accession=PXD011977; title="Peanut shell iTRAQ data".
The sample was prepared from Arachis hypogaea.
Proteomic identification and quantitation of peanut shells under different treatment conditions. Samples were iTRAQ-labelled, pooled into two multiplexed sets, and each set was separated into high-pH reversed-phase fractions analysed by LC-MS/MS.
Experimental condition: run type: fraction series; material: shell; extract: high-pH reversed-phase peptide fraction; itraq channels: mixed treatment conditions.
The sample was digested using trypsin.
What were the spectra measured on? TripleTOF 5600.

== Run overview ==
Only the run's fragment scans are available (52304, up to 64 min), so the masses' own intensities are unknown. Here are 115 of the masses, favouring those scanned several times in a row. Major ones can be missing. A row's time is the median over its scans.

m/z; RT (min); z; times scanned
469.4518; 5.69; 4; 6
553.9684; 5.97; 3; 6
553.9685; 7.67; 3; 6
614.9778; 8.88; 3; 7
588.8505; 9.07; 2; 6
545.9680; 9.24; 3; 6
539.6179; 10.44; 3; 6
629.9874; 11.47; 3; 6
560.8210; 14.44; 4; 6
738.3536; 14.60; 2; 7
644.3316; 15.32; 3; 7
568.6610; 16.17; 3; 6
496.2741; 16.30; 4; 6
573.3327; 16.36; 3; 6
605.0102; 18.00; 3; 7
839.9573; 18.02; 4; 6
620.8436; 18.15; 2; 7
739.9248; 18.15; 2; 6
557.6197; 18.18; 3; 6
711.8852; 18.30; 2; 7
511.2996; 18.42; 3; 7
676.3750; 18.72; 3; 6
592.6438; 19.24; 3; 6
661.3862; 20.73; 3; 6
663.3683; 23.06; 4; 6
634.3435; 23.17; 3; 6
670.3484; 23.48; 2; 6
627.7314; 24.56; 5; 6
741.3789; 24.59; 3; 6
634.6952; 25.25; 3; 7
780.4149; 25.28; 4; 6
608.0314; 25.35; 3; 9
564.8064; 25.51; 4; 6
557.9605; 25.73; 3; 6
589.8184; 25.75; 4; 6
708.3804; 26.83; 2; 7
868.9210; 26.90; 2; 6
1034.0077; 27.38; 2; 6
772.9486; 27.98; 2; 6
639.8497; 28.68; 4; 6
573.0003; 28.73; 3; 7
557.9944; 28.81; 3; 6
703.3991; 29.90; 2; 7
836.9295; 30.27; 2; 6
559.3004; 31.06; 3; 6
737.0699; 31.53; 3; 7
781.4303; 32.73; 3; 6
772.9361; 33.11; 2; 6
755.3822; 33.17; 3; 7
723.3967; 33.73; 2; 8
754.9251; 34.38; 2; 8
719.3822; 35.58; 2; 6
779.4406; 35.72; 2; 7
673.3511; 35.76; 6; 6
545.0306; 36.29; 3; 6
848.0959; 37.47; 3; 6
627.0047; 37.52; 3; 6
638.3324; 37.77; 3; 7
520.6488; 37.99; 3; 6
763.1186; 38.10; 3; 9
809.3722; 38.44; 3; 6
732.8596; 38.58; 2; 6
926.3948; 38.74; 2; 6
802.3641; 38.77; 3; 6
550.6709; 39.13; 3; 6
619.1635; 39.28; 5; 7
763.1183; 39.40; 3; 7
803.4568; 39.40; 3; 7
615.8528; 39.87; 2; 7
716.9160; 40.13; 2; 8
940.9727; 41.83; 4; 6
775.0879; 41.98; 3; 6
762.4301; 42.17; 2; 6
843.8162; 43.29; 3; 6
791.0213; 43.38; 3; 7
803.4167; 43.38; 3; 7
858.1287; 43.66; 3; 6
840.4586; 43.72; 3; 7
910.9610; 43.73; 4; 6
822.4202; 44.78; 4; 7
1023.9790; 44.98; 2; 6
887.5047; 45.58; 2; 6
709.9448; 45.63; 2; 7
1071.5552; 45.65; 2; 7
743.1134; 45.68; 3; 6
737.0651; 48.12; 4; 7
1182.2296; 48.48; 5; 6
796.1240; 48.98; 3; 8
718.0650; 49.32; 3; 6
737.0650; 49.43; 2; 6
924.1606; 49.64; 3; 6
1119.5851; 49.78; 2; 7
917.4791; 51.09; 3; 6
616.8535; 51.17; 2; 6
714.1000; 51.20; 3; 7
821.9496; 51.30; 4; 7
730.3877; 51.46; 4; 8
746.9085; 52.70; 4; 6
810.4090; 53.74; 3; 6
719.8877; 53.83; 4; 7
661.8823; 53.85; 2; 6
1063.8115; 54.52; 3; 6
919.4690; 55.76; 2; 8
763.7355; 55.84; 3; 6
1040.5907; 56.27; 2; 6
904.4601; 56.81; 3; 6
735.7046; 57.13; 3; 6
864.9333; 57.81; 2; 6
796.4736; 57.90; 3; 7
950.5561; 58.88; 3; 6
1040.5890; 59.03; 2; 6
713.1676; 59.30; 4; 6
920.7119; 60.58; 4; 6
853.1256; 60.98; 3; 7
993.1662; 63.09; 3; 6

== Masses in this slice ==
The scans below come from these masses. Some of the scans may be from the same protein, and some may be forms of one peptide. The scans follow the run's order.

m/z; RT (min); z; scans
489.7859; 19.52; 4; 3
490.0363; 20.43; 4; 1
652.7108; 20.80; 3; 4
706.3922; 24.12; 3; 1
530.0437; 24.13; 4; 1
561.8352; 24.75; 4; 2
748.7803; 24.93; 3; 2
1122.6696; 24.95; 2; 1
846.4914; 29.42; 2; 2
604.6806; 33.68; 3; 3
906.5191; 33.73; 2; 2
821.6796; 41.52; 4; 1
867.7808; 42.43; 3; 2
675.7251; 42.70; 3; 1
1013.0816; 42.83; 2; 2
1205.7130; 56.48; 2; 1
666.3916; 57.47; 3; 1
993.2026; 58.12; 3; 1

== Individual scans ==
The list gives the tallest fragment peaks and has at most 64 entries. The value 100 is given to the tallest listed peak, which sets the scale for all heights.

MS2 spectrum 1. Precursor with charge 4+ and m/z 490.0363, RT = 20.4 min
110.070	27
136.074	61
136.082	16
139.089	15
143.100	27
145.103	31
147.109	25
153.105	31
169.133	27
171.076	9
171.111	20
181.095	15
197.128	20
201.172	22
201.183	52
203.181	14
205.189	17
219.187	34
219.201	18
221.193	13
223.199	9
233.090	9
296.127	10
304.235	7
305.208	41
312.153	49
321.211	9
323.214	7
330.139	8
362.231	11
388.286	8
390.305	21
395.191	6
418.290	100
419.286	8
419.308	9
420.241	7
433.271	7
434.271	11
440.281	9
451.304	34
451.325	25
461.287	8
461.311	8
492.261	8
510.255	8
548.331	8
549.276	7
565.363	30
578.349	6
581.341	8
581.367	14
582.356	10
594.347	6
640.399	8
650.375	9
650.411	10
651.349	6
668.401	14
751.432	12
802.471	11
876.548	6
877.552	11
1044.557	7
Matched peaks:
* 451.325 = y(1)
* 565.363 = y(2)
* 876.548 = y(5)
* 594.347 = y(8)++
* 418.290 = b(1)
* 581.367 = b(2)
* 668.401 = b(3)
* 548.331 = y(2)-NH3
* 650.375 = b(3)-H2O
* 751.432 = b(4)-H2O
* 390.305 = a(1)
* 640.399 = a(3)
* 510.255 = int. PVDPT
* 136.074 = Imm-Y
* 877.552 = y(5) iso1
Best match: [iTRAQ8plex]-IYSTPVDPTLNK[iTRAQ8plex] isolated at M+1
ID confidence: 0.99
Other candidates: -

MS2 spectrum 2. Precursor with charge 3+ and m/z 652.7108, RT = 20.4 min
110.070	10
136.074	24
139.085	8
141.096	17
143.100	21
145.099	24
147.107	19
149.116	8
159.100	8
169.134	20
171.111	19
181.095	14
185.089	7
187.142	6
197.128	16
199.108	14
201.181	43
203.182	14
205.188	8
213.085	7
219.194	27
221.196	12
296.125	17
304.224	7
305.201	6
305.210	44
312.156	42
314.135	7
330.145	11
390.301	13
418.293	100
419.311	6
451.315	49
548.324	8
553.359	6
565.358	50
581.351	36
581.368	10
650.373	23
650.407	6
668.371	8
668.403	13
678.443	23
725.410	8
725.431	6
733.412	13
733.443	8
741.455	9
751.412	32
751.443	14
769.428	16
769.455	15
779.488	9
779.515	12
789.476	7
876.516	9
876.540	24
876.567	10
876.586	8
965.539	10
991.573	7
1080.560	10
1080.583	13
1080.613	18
Matched peaks:
* 451.315 = y(1)
* 565.358 = y(2)
* 678.443 = y(3)
* 779.488 = y(4)
* 876.540 = y(5)
* 991.573 = y(6)
* 418.293 = b(1)
* 581.351 = b(2)
* 769.428 = b(4)
* 1080.583 = b(7)
* 548.324 = y(2)-NH3
* 650.373 = b(3)-H2O
* 390.301 = a(1)
* 553.359 = a(2)
* 296.125 = int. DPT-H2O
* 312.156 = int. PVD
* 314.135 = int. DPT
* 136.074 = Imm-Y
* 305.210 = tag ion
Best match: [iTRAQ8plex]-IYSTPVDPTLNK[iTRAQ8plex]
ID confidence: 0.99
Other candidates: -

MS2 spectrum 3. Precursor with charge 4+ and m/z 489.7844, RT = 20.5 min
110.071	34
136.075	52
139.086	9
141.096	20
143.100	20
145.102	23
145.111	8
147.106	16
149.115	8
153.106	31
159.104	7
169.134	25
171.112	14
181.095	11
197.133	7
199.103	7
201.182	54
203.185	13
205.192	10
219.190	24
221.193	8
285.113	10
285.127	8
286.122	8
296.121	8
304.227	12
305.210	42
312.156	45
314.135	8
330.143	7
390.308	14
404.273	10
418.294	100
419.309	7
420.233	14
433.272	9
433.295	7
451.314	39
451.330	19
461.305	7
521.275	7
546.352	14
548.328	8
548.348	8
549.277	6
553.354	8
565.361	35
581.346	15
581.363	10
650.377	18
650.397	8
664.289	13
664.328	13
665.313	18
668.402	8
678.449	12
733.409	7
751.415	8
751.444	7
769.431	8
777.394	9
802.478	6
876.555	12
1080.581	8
Same neutral mass as scan 2, in a different charge state and at about the same time. Shared peaks include scan 2's b(1), b(2), b(4), b(7), y(1), y(2), y(3) and y(5).
Matched peaks:
* 451.314 = y(1)
* 565.361 = y(2)
* 678.449 = y(3)
* 876.555 = y(5)
* 418.294 = b(1)
* 581.363 = b(2)
* 668.402 = b(3)
* 769.431 = b(4)
* 1080.581 = b(7)
* 548.328 = y(2)-NH3
* 650.377 = b(3)-H2O
* 751.415 = b(4)-H2O
* 390.308 = a(1)
* 296.121 = int. DPT-H2O
* 312.156 = int. PVD
* 314.135 = int. DPT
* 136.075 = Imm-Y
* 305.210 = tag ion
Best match: [iTRAQ8plex]-IYSTPVDPTLNK[iTRAQ8plex]
ID confidence: 0.99
Other candidates: -

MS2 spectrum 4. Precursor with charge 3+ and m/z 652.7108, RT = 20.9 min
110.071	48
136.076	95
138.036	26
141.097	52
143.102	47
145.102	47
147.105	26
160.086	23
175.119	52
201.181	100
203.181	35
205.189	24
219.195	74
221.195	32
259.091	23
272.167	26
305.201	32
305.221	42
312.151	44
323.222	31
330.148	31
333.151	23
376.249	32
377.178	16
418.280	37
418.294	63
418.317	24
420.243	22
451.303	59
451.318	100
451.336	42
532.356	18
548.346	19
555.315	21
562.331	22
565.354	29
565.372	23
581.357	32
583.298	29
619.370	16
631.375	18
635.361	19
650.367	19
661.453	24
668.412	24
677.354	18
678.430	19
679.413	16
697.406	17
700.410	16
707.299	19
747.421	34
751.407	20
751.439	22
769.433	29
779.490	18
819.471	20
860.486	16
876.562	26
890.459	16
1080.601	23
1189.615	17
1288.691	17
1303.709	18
Same precursor as scan 2 and at about the same time. The peaks in common include scan 2's b(1), b(2), b(4), b(7), y(1), y(2) and y(4).
Matched peaks:
* 451.318 = y(1)
* 565.354 = y(2)
* 779.490 = y(4)
* 876.562 = y(5)
* 418.294 = b(1)
* 581.357 = b(2)
* 769.433 = b(4)
* 1080.601 = b(7)
* 751.439 = b(4)-H2O
* 312.151 = int. PVD
* 136.076 = Imm-Y
Best match: [iTRAQ8plex]-IYSTPVDPTLNK[iTRAQ8plex]
ID confidence: 0.99
Other candidates: -

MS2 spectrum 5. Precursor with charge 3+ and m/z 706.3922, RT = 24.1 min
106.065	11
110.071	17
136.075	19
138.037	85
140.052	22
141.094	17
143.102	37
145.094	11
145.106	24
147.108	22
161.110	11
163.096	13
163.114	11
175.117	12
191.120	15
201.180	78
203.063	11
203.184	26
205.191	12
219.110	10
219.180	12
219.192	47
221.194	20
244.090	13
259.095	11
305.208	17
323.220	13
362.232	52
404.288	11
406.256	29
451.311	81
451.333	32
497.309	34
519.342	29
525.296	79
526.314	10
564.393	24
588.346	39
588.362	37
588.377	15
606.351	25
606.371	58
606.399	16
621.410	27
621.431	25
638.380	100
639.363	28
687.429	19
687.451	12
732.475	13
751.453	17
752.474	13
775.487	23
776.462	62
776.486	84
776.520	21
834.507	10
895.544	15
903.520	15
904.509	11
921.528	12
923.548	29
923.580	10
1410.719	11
Matched peaks:
* 451.311 = y(1)
* 564.393 = y(2)
* 621.431 = y(3)
* 406.256 = b(1)
* 519.342 = b(2)
* 606.371 = b(3)
* 776.486 = b(5)
* 923.548 = b(6)
* 588.362 = b(3)-H2O
* 687.429 = b(4)-H2O
* 895.544 = a(6)
* 244.090 = int. AGD
* 305.208 = tag ion
Best match: [iTRAQ8plex]-TLSVAFAGDSDQGLK[iTRAQ8plex]
ID confidence: 0.99
Other candidates: -

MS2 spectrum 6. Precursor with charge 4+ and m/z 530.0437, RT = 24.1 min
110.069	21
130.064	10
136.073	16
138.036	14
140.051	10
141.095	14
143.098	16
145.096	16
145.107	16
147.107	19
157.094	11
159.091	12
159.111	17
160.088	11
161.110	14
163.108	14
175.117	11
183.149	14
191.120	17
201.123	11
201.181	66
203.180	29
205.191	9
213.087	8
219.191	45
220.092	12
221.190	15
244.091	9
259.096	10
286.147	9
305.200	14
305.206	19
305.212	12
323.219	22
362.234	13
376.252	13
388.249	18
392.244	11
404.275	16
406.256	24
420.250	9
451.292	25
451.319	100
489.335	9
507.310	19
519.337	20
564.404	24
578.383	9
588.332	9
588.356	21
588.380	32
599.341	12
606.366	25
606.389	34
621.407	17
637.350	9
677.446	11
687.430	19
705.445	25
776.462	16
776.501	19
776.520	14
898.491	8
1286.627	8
The same neutral mass as scan 5, in a different charge state and at about the same time. The peaks in common include that scan's b(1), b(2), b(3), y(1) and y(2).
Matched peaks:
* 451.319 = y(1)
* 564.404 = y(2)
* 406.256 = b(1)
* 519.337 = b(2)
* 606.366 = b(3)
* 705.445 = b(4)
* 588.356 = b(3)-H2O
* 687.430 = b(4)-H2O
* 578.383 = a(3)
* 677.446 = a(4)
* 244.091 = int. AGD
* 305.212 = tag ion
Best match: [iTRAQ8plex]-TLSVAFAGDSDQGLK[iTRAQ8plex]
ID confidence: 0.90
Other candidates: -

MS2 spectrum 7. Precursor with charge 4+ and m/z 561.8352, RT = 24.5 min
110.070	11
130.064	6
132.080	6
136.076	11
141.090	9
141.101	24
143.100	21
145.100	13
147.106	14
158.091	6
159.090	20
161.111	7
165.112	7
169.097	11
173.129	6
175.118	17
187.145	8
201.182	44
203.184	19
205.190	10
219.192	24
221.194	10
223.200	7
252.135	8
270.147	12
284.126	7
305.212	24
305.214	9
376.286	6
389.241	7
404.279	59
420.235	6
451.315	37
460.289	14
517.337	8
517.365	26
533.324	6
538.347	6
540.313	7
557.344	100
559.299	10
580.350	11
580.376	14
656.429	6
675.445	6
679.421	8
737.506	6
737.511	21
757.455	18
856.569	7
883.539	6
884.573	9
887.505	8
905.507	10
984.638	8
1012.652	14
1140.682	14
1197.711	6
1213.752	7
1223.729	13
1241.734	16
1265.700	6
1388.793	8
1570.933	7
Matched peaks:
* 175.118 = y(1)
* 389.241 = y(3)
* 460.289 = y(4)
* 557.344 = y(5)
* 757.455 = y(7)
* 737.511 = b(1)
* 884.573 = b(2)
* 1012.652 = b(3)
* 1140.682 = b(4)
* 1241.734 = b(5)
* 1388.793 = b(6)
* 158.091 = y(1)-NH3
* 540.313 = y(5)-NH3
* 1223.729 = b(5)-H2O
* 1570.933 = b(8)-H2O
* 856.569 = a(2)
* 984.638 = a(3)
* 1213.752 = a(5)
* 305.212 = tag ion
Best match: [iTRAQ8plex]-K[iTRAQ8plex]FQQTFVTVPATLR
ID confidence: 0.99
Other candidates: -

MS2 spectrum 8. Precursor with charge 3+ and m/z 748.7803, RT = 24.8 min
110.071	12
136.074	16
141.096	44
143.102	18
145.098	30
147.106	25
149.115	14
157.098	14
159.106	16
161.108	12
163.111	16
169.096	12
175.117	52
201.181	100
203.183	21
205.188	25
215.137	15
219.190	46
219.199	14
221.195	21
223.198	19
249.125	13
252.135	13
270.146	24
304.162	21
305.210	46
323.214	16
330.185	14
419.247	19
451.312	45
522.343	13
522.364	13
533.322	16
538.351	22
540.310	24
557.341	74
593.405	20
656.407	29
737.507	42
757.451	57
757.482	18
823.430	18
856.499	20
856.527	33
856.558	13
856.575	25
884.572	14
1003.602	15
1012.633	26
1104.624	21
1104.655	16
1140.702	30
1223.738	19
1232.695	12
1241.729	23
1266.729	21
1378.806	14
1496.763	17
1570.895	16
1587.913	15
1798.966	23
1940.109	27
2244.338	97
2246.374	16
The same neutral mass as scan 7, in a different charge state and at about the same time. The peaks in common include that scan's b(1), b(2), b(3), b(4), b(5), y(1), y(5) and y(7).
Matched peaks:
* 175.117 = y(1)
* 557.341 = y(5)
* 656.407 = y(6)
* 757.451 = y(7)
* 856.527 = y(8)
* 1003.602 = y(9)
* 1104.655 = y(10)
* 1232.695 = y(11)
* 737.507 = b(1)
* 884.572 = b(2)
* 1012.633 = b(3)
* 1140.702 = b(4)
* 1241.729 = b(5)
* 540.310 = y(5)-NH3
* 1223.738 = b(5)-H2O
* 1570.895 = b(8)-H2O
* 1940.109 = b(12)-NH3
* 856.575 = a(2)
* 2244.338 = p
* 252.135 = int. PAT-H2O
* 270.146 = int. PAT
* 305.210 = tag ion
Best match: [iTRAQ8plex]-K[iTRAQ8plex]FQQTFVTVPATLR
ID confidence: 0.99
Other candidates: -

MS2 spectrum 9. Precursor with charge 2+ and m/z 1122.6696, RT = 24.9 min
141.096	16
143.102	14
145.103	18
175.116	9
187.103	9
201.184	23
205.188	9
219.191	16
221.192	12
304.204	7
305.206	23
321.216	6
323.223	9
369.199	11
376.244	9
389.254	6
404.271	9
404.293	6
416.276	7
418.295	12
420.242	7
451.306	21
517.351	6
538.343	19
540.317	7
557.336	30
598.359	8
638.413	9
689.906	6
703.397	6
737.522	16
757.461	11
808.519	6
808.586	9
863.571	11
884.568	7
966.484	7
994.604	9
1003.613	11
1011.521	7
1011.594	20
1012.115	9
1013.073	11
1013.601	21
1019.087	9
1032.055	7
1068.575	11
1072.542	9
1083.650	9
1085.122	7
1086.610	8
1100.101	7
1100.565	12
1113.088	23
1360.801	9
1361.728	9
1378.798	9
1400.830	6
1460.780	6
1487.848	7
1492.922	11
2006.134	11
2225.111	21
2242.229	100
The same neutral mass as scan 8, in a different charge state and at about the same time. Shared peaks include that scan's b(1), b(2), y(1), y(5), y(7) and y(9).
Matched peaks:
* 175.116 = y(1)
* 389.254 = y(3)
* 557.336 = y(5)
* 757.461 = y(7)
* 1003.613 = y(9)
* 737.522 = b(1)
* 884.568 = b(2)
* 540.317 = y(5)-NH3
* 638.413 = y(6)-H2O
* 1086.610 = y(10)-H2O
Best match: [iTRAQ8plex]-K[iTRAQ8plex]FQQTFVTVPATLR
ID confidence: 0.90
Other candidates: -

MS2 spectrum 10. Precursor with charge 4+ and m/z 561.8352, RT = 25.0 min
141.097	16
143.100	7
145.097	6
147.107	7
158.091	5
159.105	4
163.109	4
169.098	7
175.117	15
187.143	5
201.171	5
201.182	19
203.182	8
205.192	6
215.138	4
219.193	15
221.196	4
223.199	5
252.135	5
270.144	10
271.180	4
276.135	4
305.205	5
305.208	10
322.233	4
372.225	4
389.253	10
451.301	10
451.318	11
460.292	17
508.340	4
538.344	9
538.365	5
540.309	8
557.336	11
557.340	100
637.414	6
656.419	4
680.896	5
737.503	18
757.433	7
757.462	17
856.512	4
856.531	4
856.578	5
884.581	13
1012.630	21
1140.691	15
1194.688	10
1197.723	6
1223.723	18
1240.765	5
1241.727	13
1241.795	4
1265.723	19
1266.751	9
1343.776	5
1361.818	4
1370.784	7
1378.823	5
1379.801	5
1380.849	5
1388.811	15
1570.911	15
Same precursor as scan 7 and at about the same time. Shared peaks include that scan's b(3), b(4), b(5), b(6), y(1), y(4), y(5) and y(7).
Matched peaks:
* 175.117 = y(1)
* 389.253 = y(3)
* 460.292 = y(4)
* 557.340 = y(5)
* 656.419 = y(6)
* 757.462 = y(7)
* 856.531 = y(8)
* 680.896 = y(12)++
* 737.503 = b(1)
* 884.581 = b(2)
* 1012.630 = b(3)
* 1140.691 = b(4)
* 1241.727 = b(5)
* 1388.811 = b(6)
* 158.091 = y(1)-NH3
* 271.180 = y(2)-NH3
* 372.225 = y(3)-NH3
* 540.309 = y(5)-NH3
* 1223.723 = b(5)-H2O
* 1370.784 = b(6)-H2O
* 1570.911 = b(8)-H2O
* 856.578 = a(2)
* 557.336 = p-H2O++++
* 169.098 = int. PA
* 187.143 = int. TL-CO
* 215.138 = int. TL
* 252.135 = int. PAT-H2O
* 270.144 = int. PAT
* 276.135 = int. FQ
Best match: [iTRAQ8plex]-K[iTRAQ8plex]FQQTFVTVPATLR
ID confidence: 0.99
Other candidates: -
Apparently also in the isolation window: [iTRAQ8plex]-AK[iTRAQ8plex]GEAEAILLVSK[iTRAQ8plex], 4+, precursor 561.10. Ions: y(1) 451.318, y(3) 637.414, b(6) 1194.688, b(7) 1265.723, b(8) 1378.823

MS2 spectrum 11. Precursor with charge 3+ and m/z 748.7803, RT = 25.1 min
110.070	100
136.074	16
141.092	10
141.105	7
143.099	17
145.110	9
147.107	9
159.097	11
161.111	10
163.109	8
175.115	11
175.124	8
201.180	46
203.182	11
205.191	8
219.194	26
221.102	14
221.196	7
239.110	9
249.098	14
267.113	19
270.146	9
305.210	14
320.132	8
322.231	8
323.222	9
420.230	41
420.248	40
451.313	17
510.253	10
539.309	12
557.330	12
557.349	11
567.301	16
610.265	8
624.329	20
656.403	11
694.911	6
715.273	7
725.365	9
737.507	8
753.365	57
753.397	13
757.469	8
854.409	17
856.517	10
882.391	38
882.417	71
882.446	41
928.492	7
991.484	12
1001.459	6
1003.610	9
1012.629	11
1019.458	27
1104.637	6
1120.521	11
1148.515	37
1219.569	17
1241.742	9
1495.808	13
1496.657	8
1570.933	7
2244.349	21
Same precursor as scan 8 and at about the same time. Recurring here: scan 8's b(3), b(5), y(5), y(6), y(7), y(8), y(9) and y(10).
Matched peaks:
* 557.349 = y(5)
* 656.403 = y(6)
* 757.469 = y(7)
* 856.517 = y(8)
* 1003.610 = y(9)
* 1104.637 = y(10)
* 737.507 = b(1)
* 1012.629 = b(3)
* 1241.742 = b(5)
* 694.911 = b(6)++
* 420.248 = y(8)-NH3++
* 1570.933 = b(8)-H2O
* 305.210 = tag ion
Best match: [iTRAQ8plex]-K[iTRAQ8plex]FQQTFVTVPATLR
ID confidence: 0.90
Other candidates: -

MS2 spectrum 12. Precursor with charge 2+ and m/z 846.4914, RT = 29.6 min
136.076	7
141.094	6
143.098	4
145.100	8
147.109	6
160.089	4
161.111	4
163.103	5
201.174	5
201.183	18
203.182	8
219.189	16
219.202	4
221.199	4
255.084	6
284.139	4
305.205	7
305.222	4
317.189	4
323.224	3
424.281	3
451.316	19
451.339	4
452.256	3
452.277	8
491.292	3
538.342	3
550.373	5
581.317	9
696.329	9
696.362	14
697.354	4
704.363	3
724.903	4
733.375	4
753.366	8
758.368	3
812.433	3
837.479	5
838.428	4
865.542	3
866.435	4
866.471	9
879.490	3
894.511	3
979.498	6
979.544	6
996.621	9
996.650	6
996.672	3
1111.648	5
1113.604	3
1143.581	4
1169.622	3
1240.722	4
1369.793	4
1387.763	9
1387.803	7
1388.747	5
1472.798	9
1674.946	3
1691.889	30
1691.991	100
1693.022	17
Matched peaks:
* 451.316 = y(1)
* 996.650 = y(6)
* 1111.648 = y(7)
* 1240.722 = y(8)
* 452.277 = b(1)
* 581.317 = b(2)
* 696.362 = b(3)
* 753.366 = b(4)
* 866.471 = b(5)
* 979.544 = b(6)
* 424.281 = a(1)
* 837.479 = p-H2O++
* 1691.991 = p
* 136.076 = Imm-Y
Best match: [iTRAQ8plex]-FEN[Deamidated]GILYVK[iTRAQ8plex]
ID confidence: 0.99
Other candidates: -

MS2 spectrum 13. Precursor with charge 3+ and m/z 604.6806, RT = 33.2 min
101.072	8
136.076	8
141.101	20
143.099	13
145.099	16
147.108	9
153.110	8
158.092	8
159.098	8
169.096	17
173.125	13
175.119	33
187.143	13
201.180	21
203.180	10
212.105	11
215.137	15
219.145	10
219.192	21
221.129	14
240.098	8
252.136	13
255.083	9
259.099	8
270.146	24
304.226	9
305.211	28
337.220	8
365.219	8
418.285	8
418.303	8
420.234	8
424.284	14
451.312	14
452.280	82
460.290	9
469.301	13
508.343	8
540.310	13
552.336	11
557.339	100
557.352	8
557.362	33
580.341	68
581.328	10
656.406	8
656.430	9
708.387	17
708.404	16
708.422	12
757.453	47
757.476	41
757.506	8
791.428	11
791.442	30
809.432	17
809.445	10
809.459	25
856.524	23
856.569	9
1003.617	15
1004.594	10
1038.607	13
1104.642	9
Compared with scan 7, the neutral mass is about 432.29 Da lighter. Shared peaks include that scan's y(1), y(4), y(5) and y(7). Moved by the same mass: scan 7's b(2) to 452.280 (b(1) here), b(4) to 708.404 (b(3) here), b(5) to 809.445 (b(4) here).
Matched peaks:
* 175.119 = y(1)
* 460.290 = y(4)
* 557.339 = y(5)
* 656.406 = y(6)
* 757.453 = y(7)
* 856.524 = y(8)
* 1104.642 = y(10)
* 452.280 = b(1)
* 580.341 = b(2)
* 708.404 = b(3)
* 809.445 = b(4)
* 158.092 = y(1)-NH3
* 540.310 = y(5)-NH3
* 791.442 = b(4)-H2O
* 424.284 = a(1)
* 141.101 = int. PA-CO
* 169.096 = int. PA
* 187.143 = int. TL-CO
* 215.137 = int. TL
* 252.136 = int. PAT-H2O
* 270.146 = int. PAT
* 101.072 = Imm-Q
* 305.211 = tag ion
Best match: [iTRAQ8plex]-FQQTFVTVPATLR
ID confidence: 0.99
Other candidates: -

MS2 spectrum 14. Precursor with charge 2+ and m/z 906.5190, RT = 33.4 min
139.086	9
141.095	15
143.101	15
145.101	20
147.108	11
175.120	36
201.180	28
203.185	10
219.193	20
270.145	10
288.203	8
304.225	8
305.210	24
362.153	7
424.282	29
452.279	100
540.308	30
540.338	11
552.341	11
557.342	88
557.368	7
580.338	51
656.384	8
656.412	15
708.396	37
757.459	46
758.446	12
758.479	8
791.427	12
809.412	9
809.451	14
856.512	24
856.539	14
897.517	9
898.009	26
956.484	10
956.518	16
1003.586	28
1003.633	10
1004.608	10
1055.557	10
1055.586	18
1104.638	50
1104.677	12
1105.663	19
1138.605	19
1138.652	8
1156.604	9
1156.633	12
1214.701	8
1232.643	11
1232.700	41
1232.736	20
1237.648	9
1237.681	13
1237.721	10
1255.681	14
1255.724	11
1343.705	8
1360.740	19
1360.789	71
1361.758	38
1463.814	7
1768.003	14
Same neutral mass as scan 13, at another charge and at about the same time. Recurring here: scan 13's b(3), b(4), y(1), y(5), y(6), y(7), y(8) and y(10).
Matched peaks:
* 175.120 = y(1)
* 288.203 = y(2)
* 557.342 = y(5)
* 656.412 = y(6)
* 757.459 = y(7)
* 856.512 = y(8)
* 1003.586 = y(9)
* 1104.638 = y(10)
* 1232.700 = y(11)
* 1360.740 = y(12)
* 452.279 = b(1)
* 580.338 = b(2)
* 708.396 = b(3)
* 809.451 = b(4)
* 956.518 = b(5)
* 1055.586 = b(6)
* 1156.633 = b(7)
* 1255.681 = b(8)
* 540.308 = y(5)-NH3
* 1214.701 = y(11)-H2O
* 791.427 = b(4)-H2O
* 1138.605 = b(7)-H2O
* 1237.681 = b(8)-H2O
* 424.282 = a(1)
* 552.341 = a(2)
* 897.517 = p-H2O++
* 898.009 = p-NH3++
* 270.145 = int. PAT
* 305.210 = tag ion
Best match: [iTRAQ8plex]-FQQTFVTVPATLR
ID confidence: 0.99
Other candidates: -

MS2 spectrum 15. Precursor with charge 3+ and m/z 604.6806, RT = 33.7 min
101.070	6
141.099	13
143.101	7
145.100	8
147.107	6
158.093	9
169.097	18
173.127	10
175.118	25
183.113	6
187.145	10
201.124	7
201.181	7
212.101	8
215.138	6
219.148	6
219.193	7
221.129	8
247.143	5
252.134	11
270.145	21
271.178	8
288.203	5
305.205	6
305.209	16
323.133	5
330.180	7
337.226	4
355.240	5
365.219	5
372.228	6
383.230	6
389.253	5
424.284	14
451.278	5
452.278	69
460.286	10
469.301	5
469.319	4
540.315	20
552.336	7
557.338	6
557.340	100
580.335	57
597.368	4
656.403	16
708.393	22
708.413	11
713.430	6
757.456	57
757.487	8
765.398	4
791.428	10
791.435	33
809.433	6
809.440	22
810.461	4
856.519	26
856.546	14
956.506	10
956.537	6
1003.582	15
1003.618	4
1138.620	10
Same precursor as scan 13 and at about the same time. The peaks in common include that scan's b(3), b(4), y(1), y(4), y(5), y(6), y(7) and y(8).
Matched peaks:
* 175.118 = y(1)
* 288.203 = y(2)
* 389.253 = y(3)
* 460.286 = y(4)
* 557.340 = y(5)
* 656.403 = y(6)
* 757.456 = y(7)
* 856.519 = y(8)
* 1003.582 = y(9)
* 452.278 = b(1)
* 580.335 = b(2)
* 708.393 = b(3)
* 809.440 = b(4)
* 956.506 = b(5)
* 158.093 = y(1)-NH3
* 271.178 = y(2)-NH3
* 540.315 = y(5)-NH3
* 791.435 = b(4)-H2O
* 1138.620 = b(7)-H2O
* 424.284 = a(1)
* 552.336 = a(2)
* 169.097 = int. PA
* 187.145 = int. TL-CO
* 215.138 = int. TL
* 219.148 = int. FV-CO
* 247.143 = int. FV
* 252.134 = int. PAT-H2O
* 270.145 = int. PAT
* 101.070 = Imm-Q
* 305.209 = tag ion
Best match: [iTRAQ8plex]-FQQTFVTVPATLR
ID confidence: 0.99
Other candidates: -

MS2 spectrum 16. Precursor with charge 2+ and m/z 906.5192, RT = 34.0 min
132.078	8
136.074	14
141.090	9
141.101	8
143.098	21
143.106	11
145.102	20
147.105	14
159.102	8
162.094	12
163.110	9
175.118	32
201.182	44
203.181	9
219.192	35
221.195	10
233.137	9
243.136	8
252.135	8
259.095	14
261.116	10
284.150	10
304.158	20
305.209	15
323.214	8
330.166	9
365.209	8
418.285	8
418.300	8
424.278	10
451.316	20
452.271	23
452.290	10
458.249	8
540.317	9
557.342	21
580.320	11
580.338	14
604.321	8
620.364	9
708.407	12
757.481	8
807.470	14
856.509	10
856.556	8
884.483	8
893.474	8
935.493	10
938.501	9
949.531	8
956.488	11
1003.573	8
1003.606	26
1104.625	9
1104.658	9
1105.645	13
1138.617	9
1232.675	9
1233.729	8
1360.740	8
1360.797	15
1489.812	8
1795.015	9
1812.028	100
The same precursor as scan 14. Shared peaks include that scan's b(2), b(3), y(1), y(5), y(8), y(9), y(10) and y(12).
Matched peaks:
* 175.118 = y(1)
* 557.342 = y(5)
* 856.509 = y(8)
* 1003.606 = y(9)
* 1104.625 = y(10)
* 1360.740 = y(12)
* 452.290 = b(1)
* 580.338 = b(2)
* 708.407 = b(3)
* 540.317 = y(5)-NH3
* 938.501 = b(5)-H2O
* 1138.617 = b(7)-H2O
* 424.278 = a(1)
* 1812.028 = p
* 305.209 = tag ion
Best match: [iTRAQ8plex]-FQQTFVTVPATLR
ID confidence: 0.99
Other candidates: -

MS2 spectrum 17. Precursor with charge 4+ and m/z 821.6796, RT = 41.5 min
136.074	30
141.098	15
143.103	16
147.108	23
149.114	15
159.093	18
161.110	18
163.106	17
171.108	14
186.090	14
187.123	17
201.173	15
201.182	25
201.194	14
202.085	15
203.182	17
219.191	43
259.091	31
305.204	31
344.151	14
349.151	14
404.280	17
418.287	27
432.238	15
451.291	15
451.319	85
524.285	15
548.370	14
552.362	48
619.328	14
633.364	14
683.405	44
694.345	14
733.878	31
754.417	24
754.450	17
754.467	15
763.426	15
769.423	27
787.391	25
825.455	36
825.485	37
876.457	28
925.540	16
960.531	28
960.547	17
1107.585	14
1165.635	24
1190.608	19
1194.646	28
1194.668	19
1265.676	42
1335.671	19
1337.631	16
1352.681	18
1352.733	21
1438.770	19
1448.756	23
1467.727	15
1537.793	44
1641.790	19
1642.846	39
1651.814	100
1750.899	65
Matched peaks:
* 451.319 = y(1)
* 552.362 = y(2)
* 683.405 = y(3)
* 754.450 = y(4)
* 825.485 = y(5)
* 960.547 = b(6)
* 524.285 = b(7)++
* 1194.646 = b(8)
* 1265.676 = b(9)
* 1352.733 = b(10)
* 733.878 = b(11)++
* 1537.793 = b(12)
* 1651.814 = b(13)
* 1750.899 = b(14)
* 1335.671 = b(10)-NH3
* 1448.756 = b(11)-H2O
* 349.151 = int. FNS
Best match: [iTRAQ8plex]-SRPTVN[Deamidated]SFASNANVFNSNFVAAMTK[iTRAQ8plex]
ID confidence: 0.95
Other candidates: -

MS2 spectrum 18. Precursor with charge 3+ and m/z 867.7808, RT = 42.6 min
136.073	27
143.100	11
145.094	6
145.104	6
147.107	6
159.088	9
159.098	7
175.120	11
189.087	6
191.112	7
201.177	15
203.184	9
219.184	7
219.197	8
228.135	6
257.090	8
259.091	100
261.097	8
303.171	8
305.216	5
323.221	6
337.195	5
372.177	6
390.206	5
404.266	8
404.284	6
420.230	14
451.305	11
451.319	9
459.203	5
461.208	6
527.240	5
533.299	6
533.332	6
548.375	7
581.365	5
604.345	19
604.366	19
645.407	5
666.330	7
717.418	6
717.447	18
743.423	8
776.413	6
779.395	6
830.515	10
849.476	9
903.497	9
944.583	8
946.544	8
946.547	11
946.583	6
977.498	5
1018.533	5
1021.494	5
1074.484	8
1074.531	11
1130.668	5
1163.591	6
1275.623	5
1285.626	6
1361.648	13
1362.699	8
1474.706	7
Matched peaks:
* 451.319 = y(1)
* 743.423 = y(3)
* 1285.626 = y(7)
* 604.366 = b(3)
* 717.447 = b(4)
* 830.515 = b(5)
* 944.583 = b(6)
* 1130.668 = b(7)
* 136.073 = Imm-Y
* 305.216 = tag ion
Best match: [iTRAQ8plex]-DALIINWNATYDYYEK[iTRAQ8plex] isolated at M+1
ID confidence: 0.45
Other candidates: [iTRAQ8plex]-N[Deamidated]LQN[Deamidated]GQGLFTSDQILFTDQR (0.10)

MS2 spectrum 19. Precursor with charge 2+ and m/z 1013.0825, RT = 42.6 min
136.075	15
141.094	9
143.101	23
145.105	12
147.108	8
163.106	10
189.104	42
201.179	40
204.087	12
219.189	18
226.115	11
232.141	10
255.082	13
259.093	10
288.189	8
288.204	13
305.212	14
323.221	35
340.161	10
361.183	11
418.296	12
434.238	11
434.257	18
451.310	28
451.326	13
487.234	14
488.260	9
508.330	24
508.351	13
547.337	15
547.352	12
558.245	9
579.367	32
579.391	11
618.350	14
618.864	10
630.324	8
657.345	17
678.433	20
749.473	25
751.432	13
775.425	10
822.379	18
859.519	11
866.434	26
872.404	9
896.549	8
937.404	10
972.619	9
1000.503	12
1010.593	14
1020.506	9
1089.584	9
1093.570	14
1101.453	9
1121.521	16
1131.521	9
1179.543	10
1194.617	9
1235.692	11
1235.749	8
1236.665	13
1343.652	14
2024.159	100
Matched peaks:
* 451.326 = y(1)
* 418.296 = b(1)
* 547.337 = b(2)
* 859.519 = b(5)
* 972.619 = b(6)
* 305.212 = tag ion
Best match: [iTRAQ8plex]-LEIQAIADDITSK[iTRAQ8plex]
ID confidence: 0.90
Other candidates: -

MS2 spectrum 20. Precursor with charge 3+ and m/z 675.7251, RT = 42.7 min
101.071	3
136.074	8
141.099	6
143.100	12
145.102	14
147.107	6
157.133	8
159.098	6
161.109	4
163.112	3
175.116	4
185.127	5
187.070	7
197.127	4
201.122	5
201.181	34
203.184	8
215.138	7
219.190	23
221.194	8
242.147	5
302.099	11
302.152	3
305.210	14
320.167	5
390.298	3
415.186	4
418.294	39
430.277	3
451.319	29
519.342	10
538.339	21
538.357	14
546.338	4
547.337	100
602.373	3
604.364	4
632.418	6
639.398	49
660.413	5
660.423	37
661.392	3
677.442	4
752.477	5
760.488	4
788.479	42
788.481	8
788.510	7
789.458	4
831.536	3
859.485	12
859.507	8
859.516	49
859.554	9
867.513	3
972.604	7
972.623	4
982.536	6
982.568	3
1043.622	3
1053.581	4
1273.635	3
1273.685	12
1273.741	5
Same neutral mass as scan 19, at another charge and at about the same time. The peaks in common include scan 19's b(1), b(2), b(5), b(6) and y(1).
Matched peaks:
* 451.319 = y(1)
* 538.357 = y(2)
* 639.398 = y(3)
* 752.477 = y(4)
* 867.513 = y(5)
* 982.536 = y(6)
* 1053.581 = y(7)
* 418.294 = b(1)
* 547.337 = b(2)
* 660.423 = b(3)
* 788.481 = b(4)
* 859.516 = b(5)
* 972.604 = b(6)
* 1043.622 = b(7)
* 1273.685 = b(9)
* 390.298 = a(1)
* 519.342 = a(2)
* 632.418 = a(3)
* 760.488 = a(4)
* 157.133 = int. AI-CO
* 185.127 = int. AI
* 187.070 = int. AD
* 197.127 = int. IT-H2O
* 215.138 = int. IT
* 302.099 = int. ADD
* 101.071 = Imm-Q
* 305.210 = tag ion
Best match: [iTRAQ8plex]-LEIQAIADDITSK[iTRAQ8plex]
ID confidence: 0.99
Other candidates: -

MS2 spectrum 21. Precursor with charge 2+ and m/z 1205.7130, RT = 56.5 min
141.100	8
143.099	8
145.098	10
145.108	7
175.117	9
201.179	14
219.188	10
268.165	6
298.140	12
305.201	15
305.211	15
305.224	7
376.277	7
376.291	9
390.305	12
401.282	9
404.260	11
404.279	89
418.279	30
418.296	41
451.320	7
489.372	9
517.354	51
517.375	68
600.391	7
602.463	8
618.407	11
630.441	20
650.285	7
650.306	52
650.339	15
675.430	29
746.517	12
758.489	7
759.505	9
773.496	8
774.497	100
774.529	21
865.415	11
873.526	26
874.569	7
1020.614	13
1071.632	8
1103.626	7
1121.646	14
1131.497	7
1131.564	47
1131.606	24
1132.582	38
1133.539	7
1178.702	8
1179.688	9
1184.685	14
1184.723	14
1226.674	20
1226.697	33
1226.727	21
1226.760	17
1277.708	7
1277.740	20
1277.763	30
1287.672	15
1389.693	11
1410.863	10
Matched peaks:
* 175.117 = y(1)
* 401.282 = y(3)
* 1226.697 = y(12)
* 418.296 = b(1)
* 517.375 = b(2)
* 618.407 = b(3)
* 675.430 = b(4)
* 774.497 = b(5)
* 1071.632 = b(8)
* 1184.723 = b(9)
* 600.391 = b(3)-H2O
* 390.305 = a(1)
* 489.372 = a(2)
* 268.165 = int. IPG
* 298.140 = int. PEA
* 305.211 = tag ion
Best match: [iTRAQ8plex]-IVTGVPEAIPGIGSSVVELLR
ID confidence: 0.90
Other candidates: -

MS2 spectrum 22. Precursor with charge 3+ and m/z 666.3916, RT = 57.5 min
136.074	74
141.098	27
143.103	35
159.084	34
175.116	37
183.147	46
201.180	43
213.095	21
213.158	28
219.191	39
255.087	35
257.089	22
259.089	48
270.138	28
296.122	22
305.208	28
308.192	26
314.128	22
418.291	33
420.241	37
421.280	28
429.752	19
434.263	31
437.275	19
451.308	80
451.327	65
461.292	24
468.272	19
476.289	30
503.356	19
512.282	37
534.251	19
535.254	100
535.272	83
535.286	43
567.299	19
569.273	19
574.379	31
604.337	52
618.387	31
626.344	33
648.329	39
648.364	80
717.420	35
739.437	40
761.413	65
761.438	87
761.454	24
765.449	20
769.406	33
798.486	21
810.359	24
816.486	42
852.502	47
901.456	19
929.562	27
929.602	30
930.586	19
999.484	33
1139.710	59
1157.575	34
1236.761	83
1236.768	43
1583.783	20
Matched peaks:
* 175.116 = y(1)
* 476.289 = y(4)
* 604.337 = y(5)
* 717.420 = y(6)
* 816.486 = y(7)
* 929.562 = y(8)
* 1139.710 = y(10)
* 1236.768 = y(11)
* 420.241 = b(1)
* 535.272 = b(2)
* 761.438 = b(4)
* 798.486 = y(7)-H2O
* 421.280 = int. ILPP
Best match: [iTRAQ8plex]-DDILPPIIVLQTLSR
ID confidence: 0.90
Other candidates: -

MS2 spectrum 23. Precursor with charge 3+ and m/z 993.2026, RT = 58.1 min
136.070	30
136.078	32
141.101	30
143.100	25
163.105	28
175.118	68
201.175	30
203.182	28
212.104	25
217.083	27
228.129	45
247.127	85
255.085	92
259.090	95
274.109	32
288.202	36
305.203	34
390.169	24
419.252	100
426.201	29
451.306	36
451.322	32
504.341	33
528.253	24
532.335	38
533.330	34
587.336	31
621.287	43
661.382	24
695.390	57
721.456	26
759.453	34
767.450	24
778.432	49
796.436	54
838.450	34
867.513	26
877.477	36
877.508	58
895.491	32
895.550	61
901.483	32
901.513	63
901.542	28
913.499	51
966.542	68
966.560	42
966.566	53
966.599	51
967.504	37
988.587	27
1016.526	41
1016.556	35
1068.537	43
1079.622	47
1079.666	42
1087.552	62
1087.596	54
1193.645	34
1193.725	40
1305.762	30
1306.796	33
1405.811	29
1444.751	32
Matched peaks:
* 175.118 = y(1)
* 288.202 = y(2)
* 587.336 = y(5)
* 901.513 = y(9)
* 1016.526 = y(10)
* 1087.596 = y(11)
* 1444.751 = y(14)
* 419.252 = b(1)
* 532.335 = b(2)
* 695.390 = b(3)
* 796.436 = b(4)
* 966.560 = b(6)
* 1079.622 = b(7)
* 1405.811 = b(10)
* 778.432 = b(4)-H2O
* 877.508 = b(5)-H2O
* 504.341 = a(2)
* 136.078 = Imm-Y
Best match: [iTRAQ8plex]-NLYTVAINLVQTQQADAAATAEVLR
ID confidence: 0.99
Other candidates: -

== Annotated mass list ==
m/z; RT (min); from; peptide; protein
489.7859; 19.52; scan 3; [iTRAQ8plex]-IYSTPVDPTLNK[iTRAQ8plex]; Peroxidase (A0A445AQW6)
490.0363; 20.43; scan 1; [iTRAQ8plex]-IYSTPVDPTLNK[iTRAQ8plex] isolated at M+1; Peroxidase (A0A445AQW6)
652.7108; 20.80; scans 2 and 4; [iTRAQ8plex]-IYSTPVDPTLNK[iTRAQ8plex]; Peroxidase (A0A445AQW6)
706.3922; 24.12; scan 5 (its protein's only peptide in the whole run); [iTRAQ8plex]-TLSVAFAGDSDQGLK[iTRAQ8plex]; Transport inhibitor response 1-like protein (A0A445BTS1) (rests on one peptide)
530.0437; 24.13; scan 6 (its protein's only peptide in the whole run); [iTRAQ8plex]-TLSVAFAGDSDQGLK[iTRAQ8plex]; Transport inhibitor response 1-like protein (A0A445BTS1) (rests on one peptide)
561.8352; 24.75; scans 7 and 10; [iTRAQ8plex]-K[iTRAQ8plex]FQQTFVTVPATLR; Peroxidase (A0A445AQW6)
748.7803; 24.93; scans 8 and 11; [iTRAQ8plex]-K[iTRAQ8plex]FQQTFVTVPATLR; Peroxidase (A0A445AQW6)
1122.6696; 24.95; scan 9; [iTRAQ8plex]-K[iTRAQ8plex]FQQTFVTVPATLR; Peroxidase (A0A445AQW6)
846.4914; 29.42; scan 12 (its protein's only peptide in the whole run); [iTRAQ8plex]-FEN[Deamidated]GILYVK[iTRAQ8plex]; Uncharacterized protein (A0A445C4J1) (rests on one peptide)
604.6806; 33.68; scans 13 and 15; [iTRAQ8plex]-FQQTFVTVPATLR; Peroxidase (A0A445AQW6)
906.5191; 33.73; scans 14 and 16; [iTRAQ8plex]-FQQTFVTVPATLR; Peroxidase (A0A445AQW6)
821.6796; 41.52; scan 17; [iTRAQ8plex]-SRPTVN[Deamidated]SFASNANVFNSNFVAAMTK[iTRAQ8plex]; Peroxidase (A0A445AQW6)
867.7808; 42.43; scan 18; [iTRAQ8plex]-DALIINWNATYDYYEK[iTRAQ8plex] isolated at M+1 (only a guess); Alpha-1,4 glucan phosphorylase (A0A445B2U3), if the peptide is right
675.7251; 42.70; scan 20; [iTRAQ8plex]-LEIQAIADDITSK[iTRAQ8plex]; a variant or close relative of Cytochrome b6 (A0A445EDG2)
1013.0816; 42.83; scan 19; [iTRAQ8plex]-LEIQAIADDITSK[iTRAQ8plex]; a variant or close relative of Cytochrome b6 (A0A445EDG2)
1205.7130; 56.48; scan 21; [iTRAQ8plex]-IVTGVPEAIPGIGSSVVELLR; Cytochrome b6 (A0A445EDG2)
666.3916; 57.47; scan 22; [iTRAQ8plex]-DDILPPIIVLQTLSR; Vacuolar protein sorting-associated protein 11 homolog (A0A445EBG8)
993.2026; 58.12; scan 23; [iTRAQ8plex]-NLYTVAINLVQTQQADAAATAEVLR; Vacuolar protein sorting-associated protein 11 homolog (A0A445EBG8)

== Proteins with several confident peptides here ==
- Scans 1, 2, 3, 4, 7, 8, 9, 10, 11, 13, 14, 15, 16 and 17: 4 peptides of Peroxidase (Ahy_B01g053028, A0A445AQW6). These scans cover residues 51-64, 212-223 and 280-304 of its 325 residues.
- Scans 19, 20 and 21: 2 peptides of Cytochrome b6 (Ahy_A02g007939, A0A445EDG2) or of its close relatives.
- Scans 22 and 23: 2 peptides of Vacuolar protein sorting-associated protein 11 homolog (Ahy_A02g006981, A0A445EBG8). These scans cover residues 462-486 and 891-905 of its 1069 residues.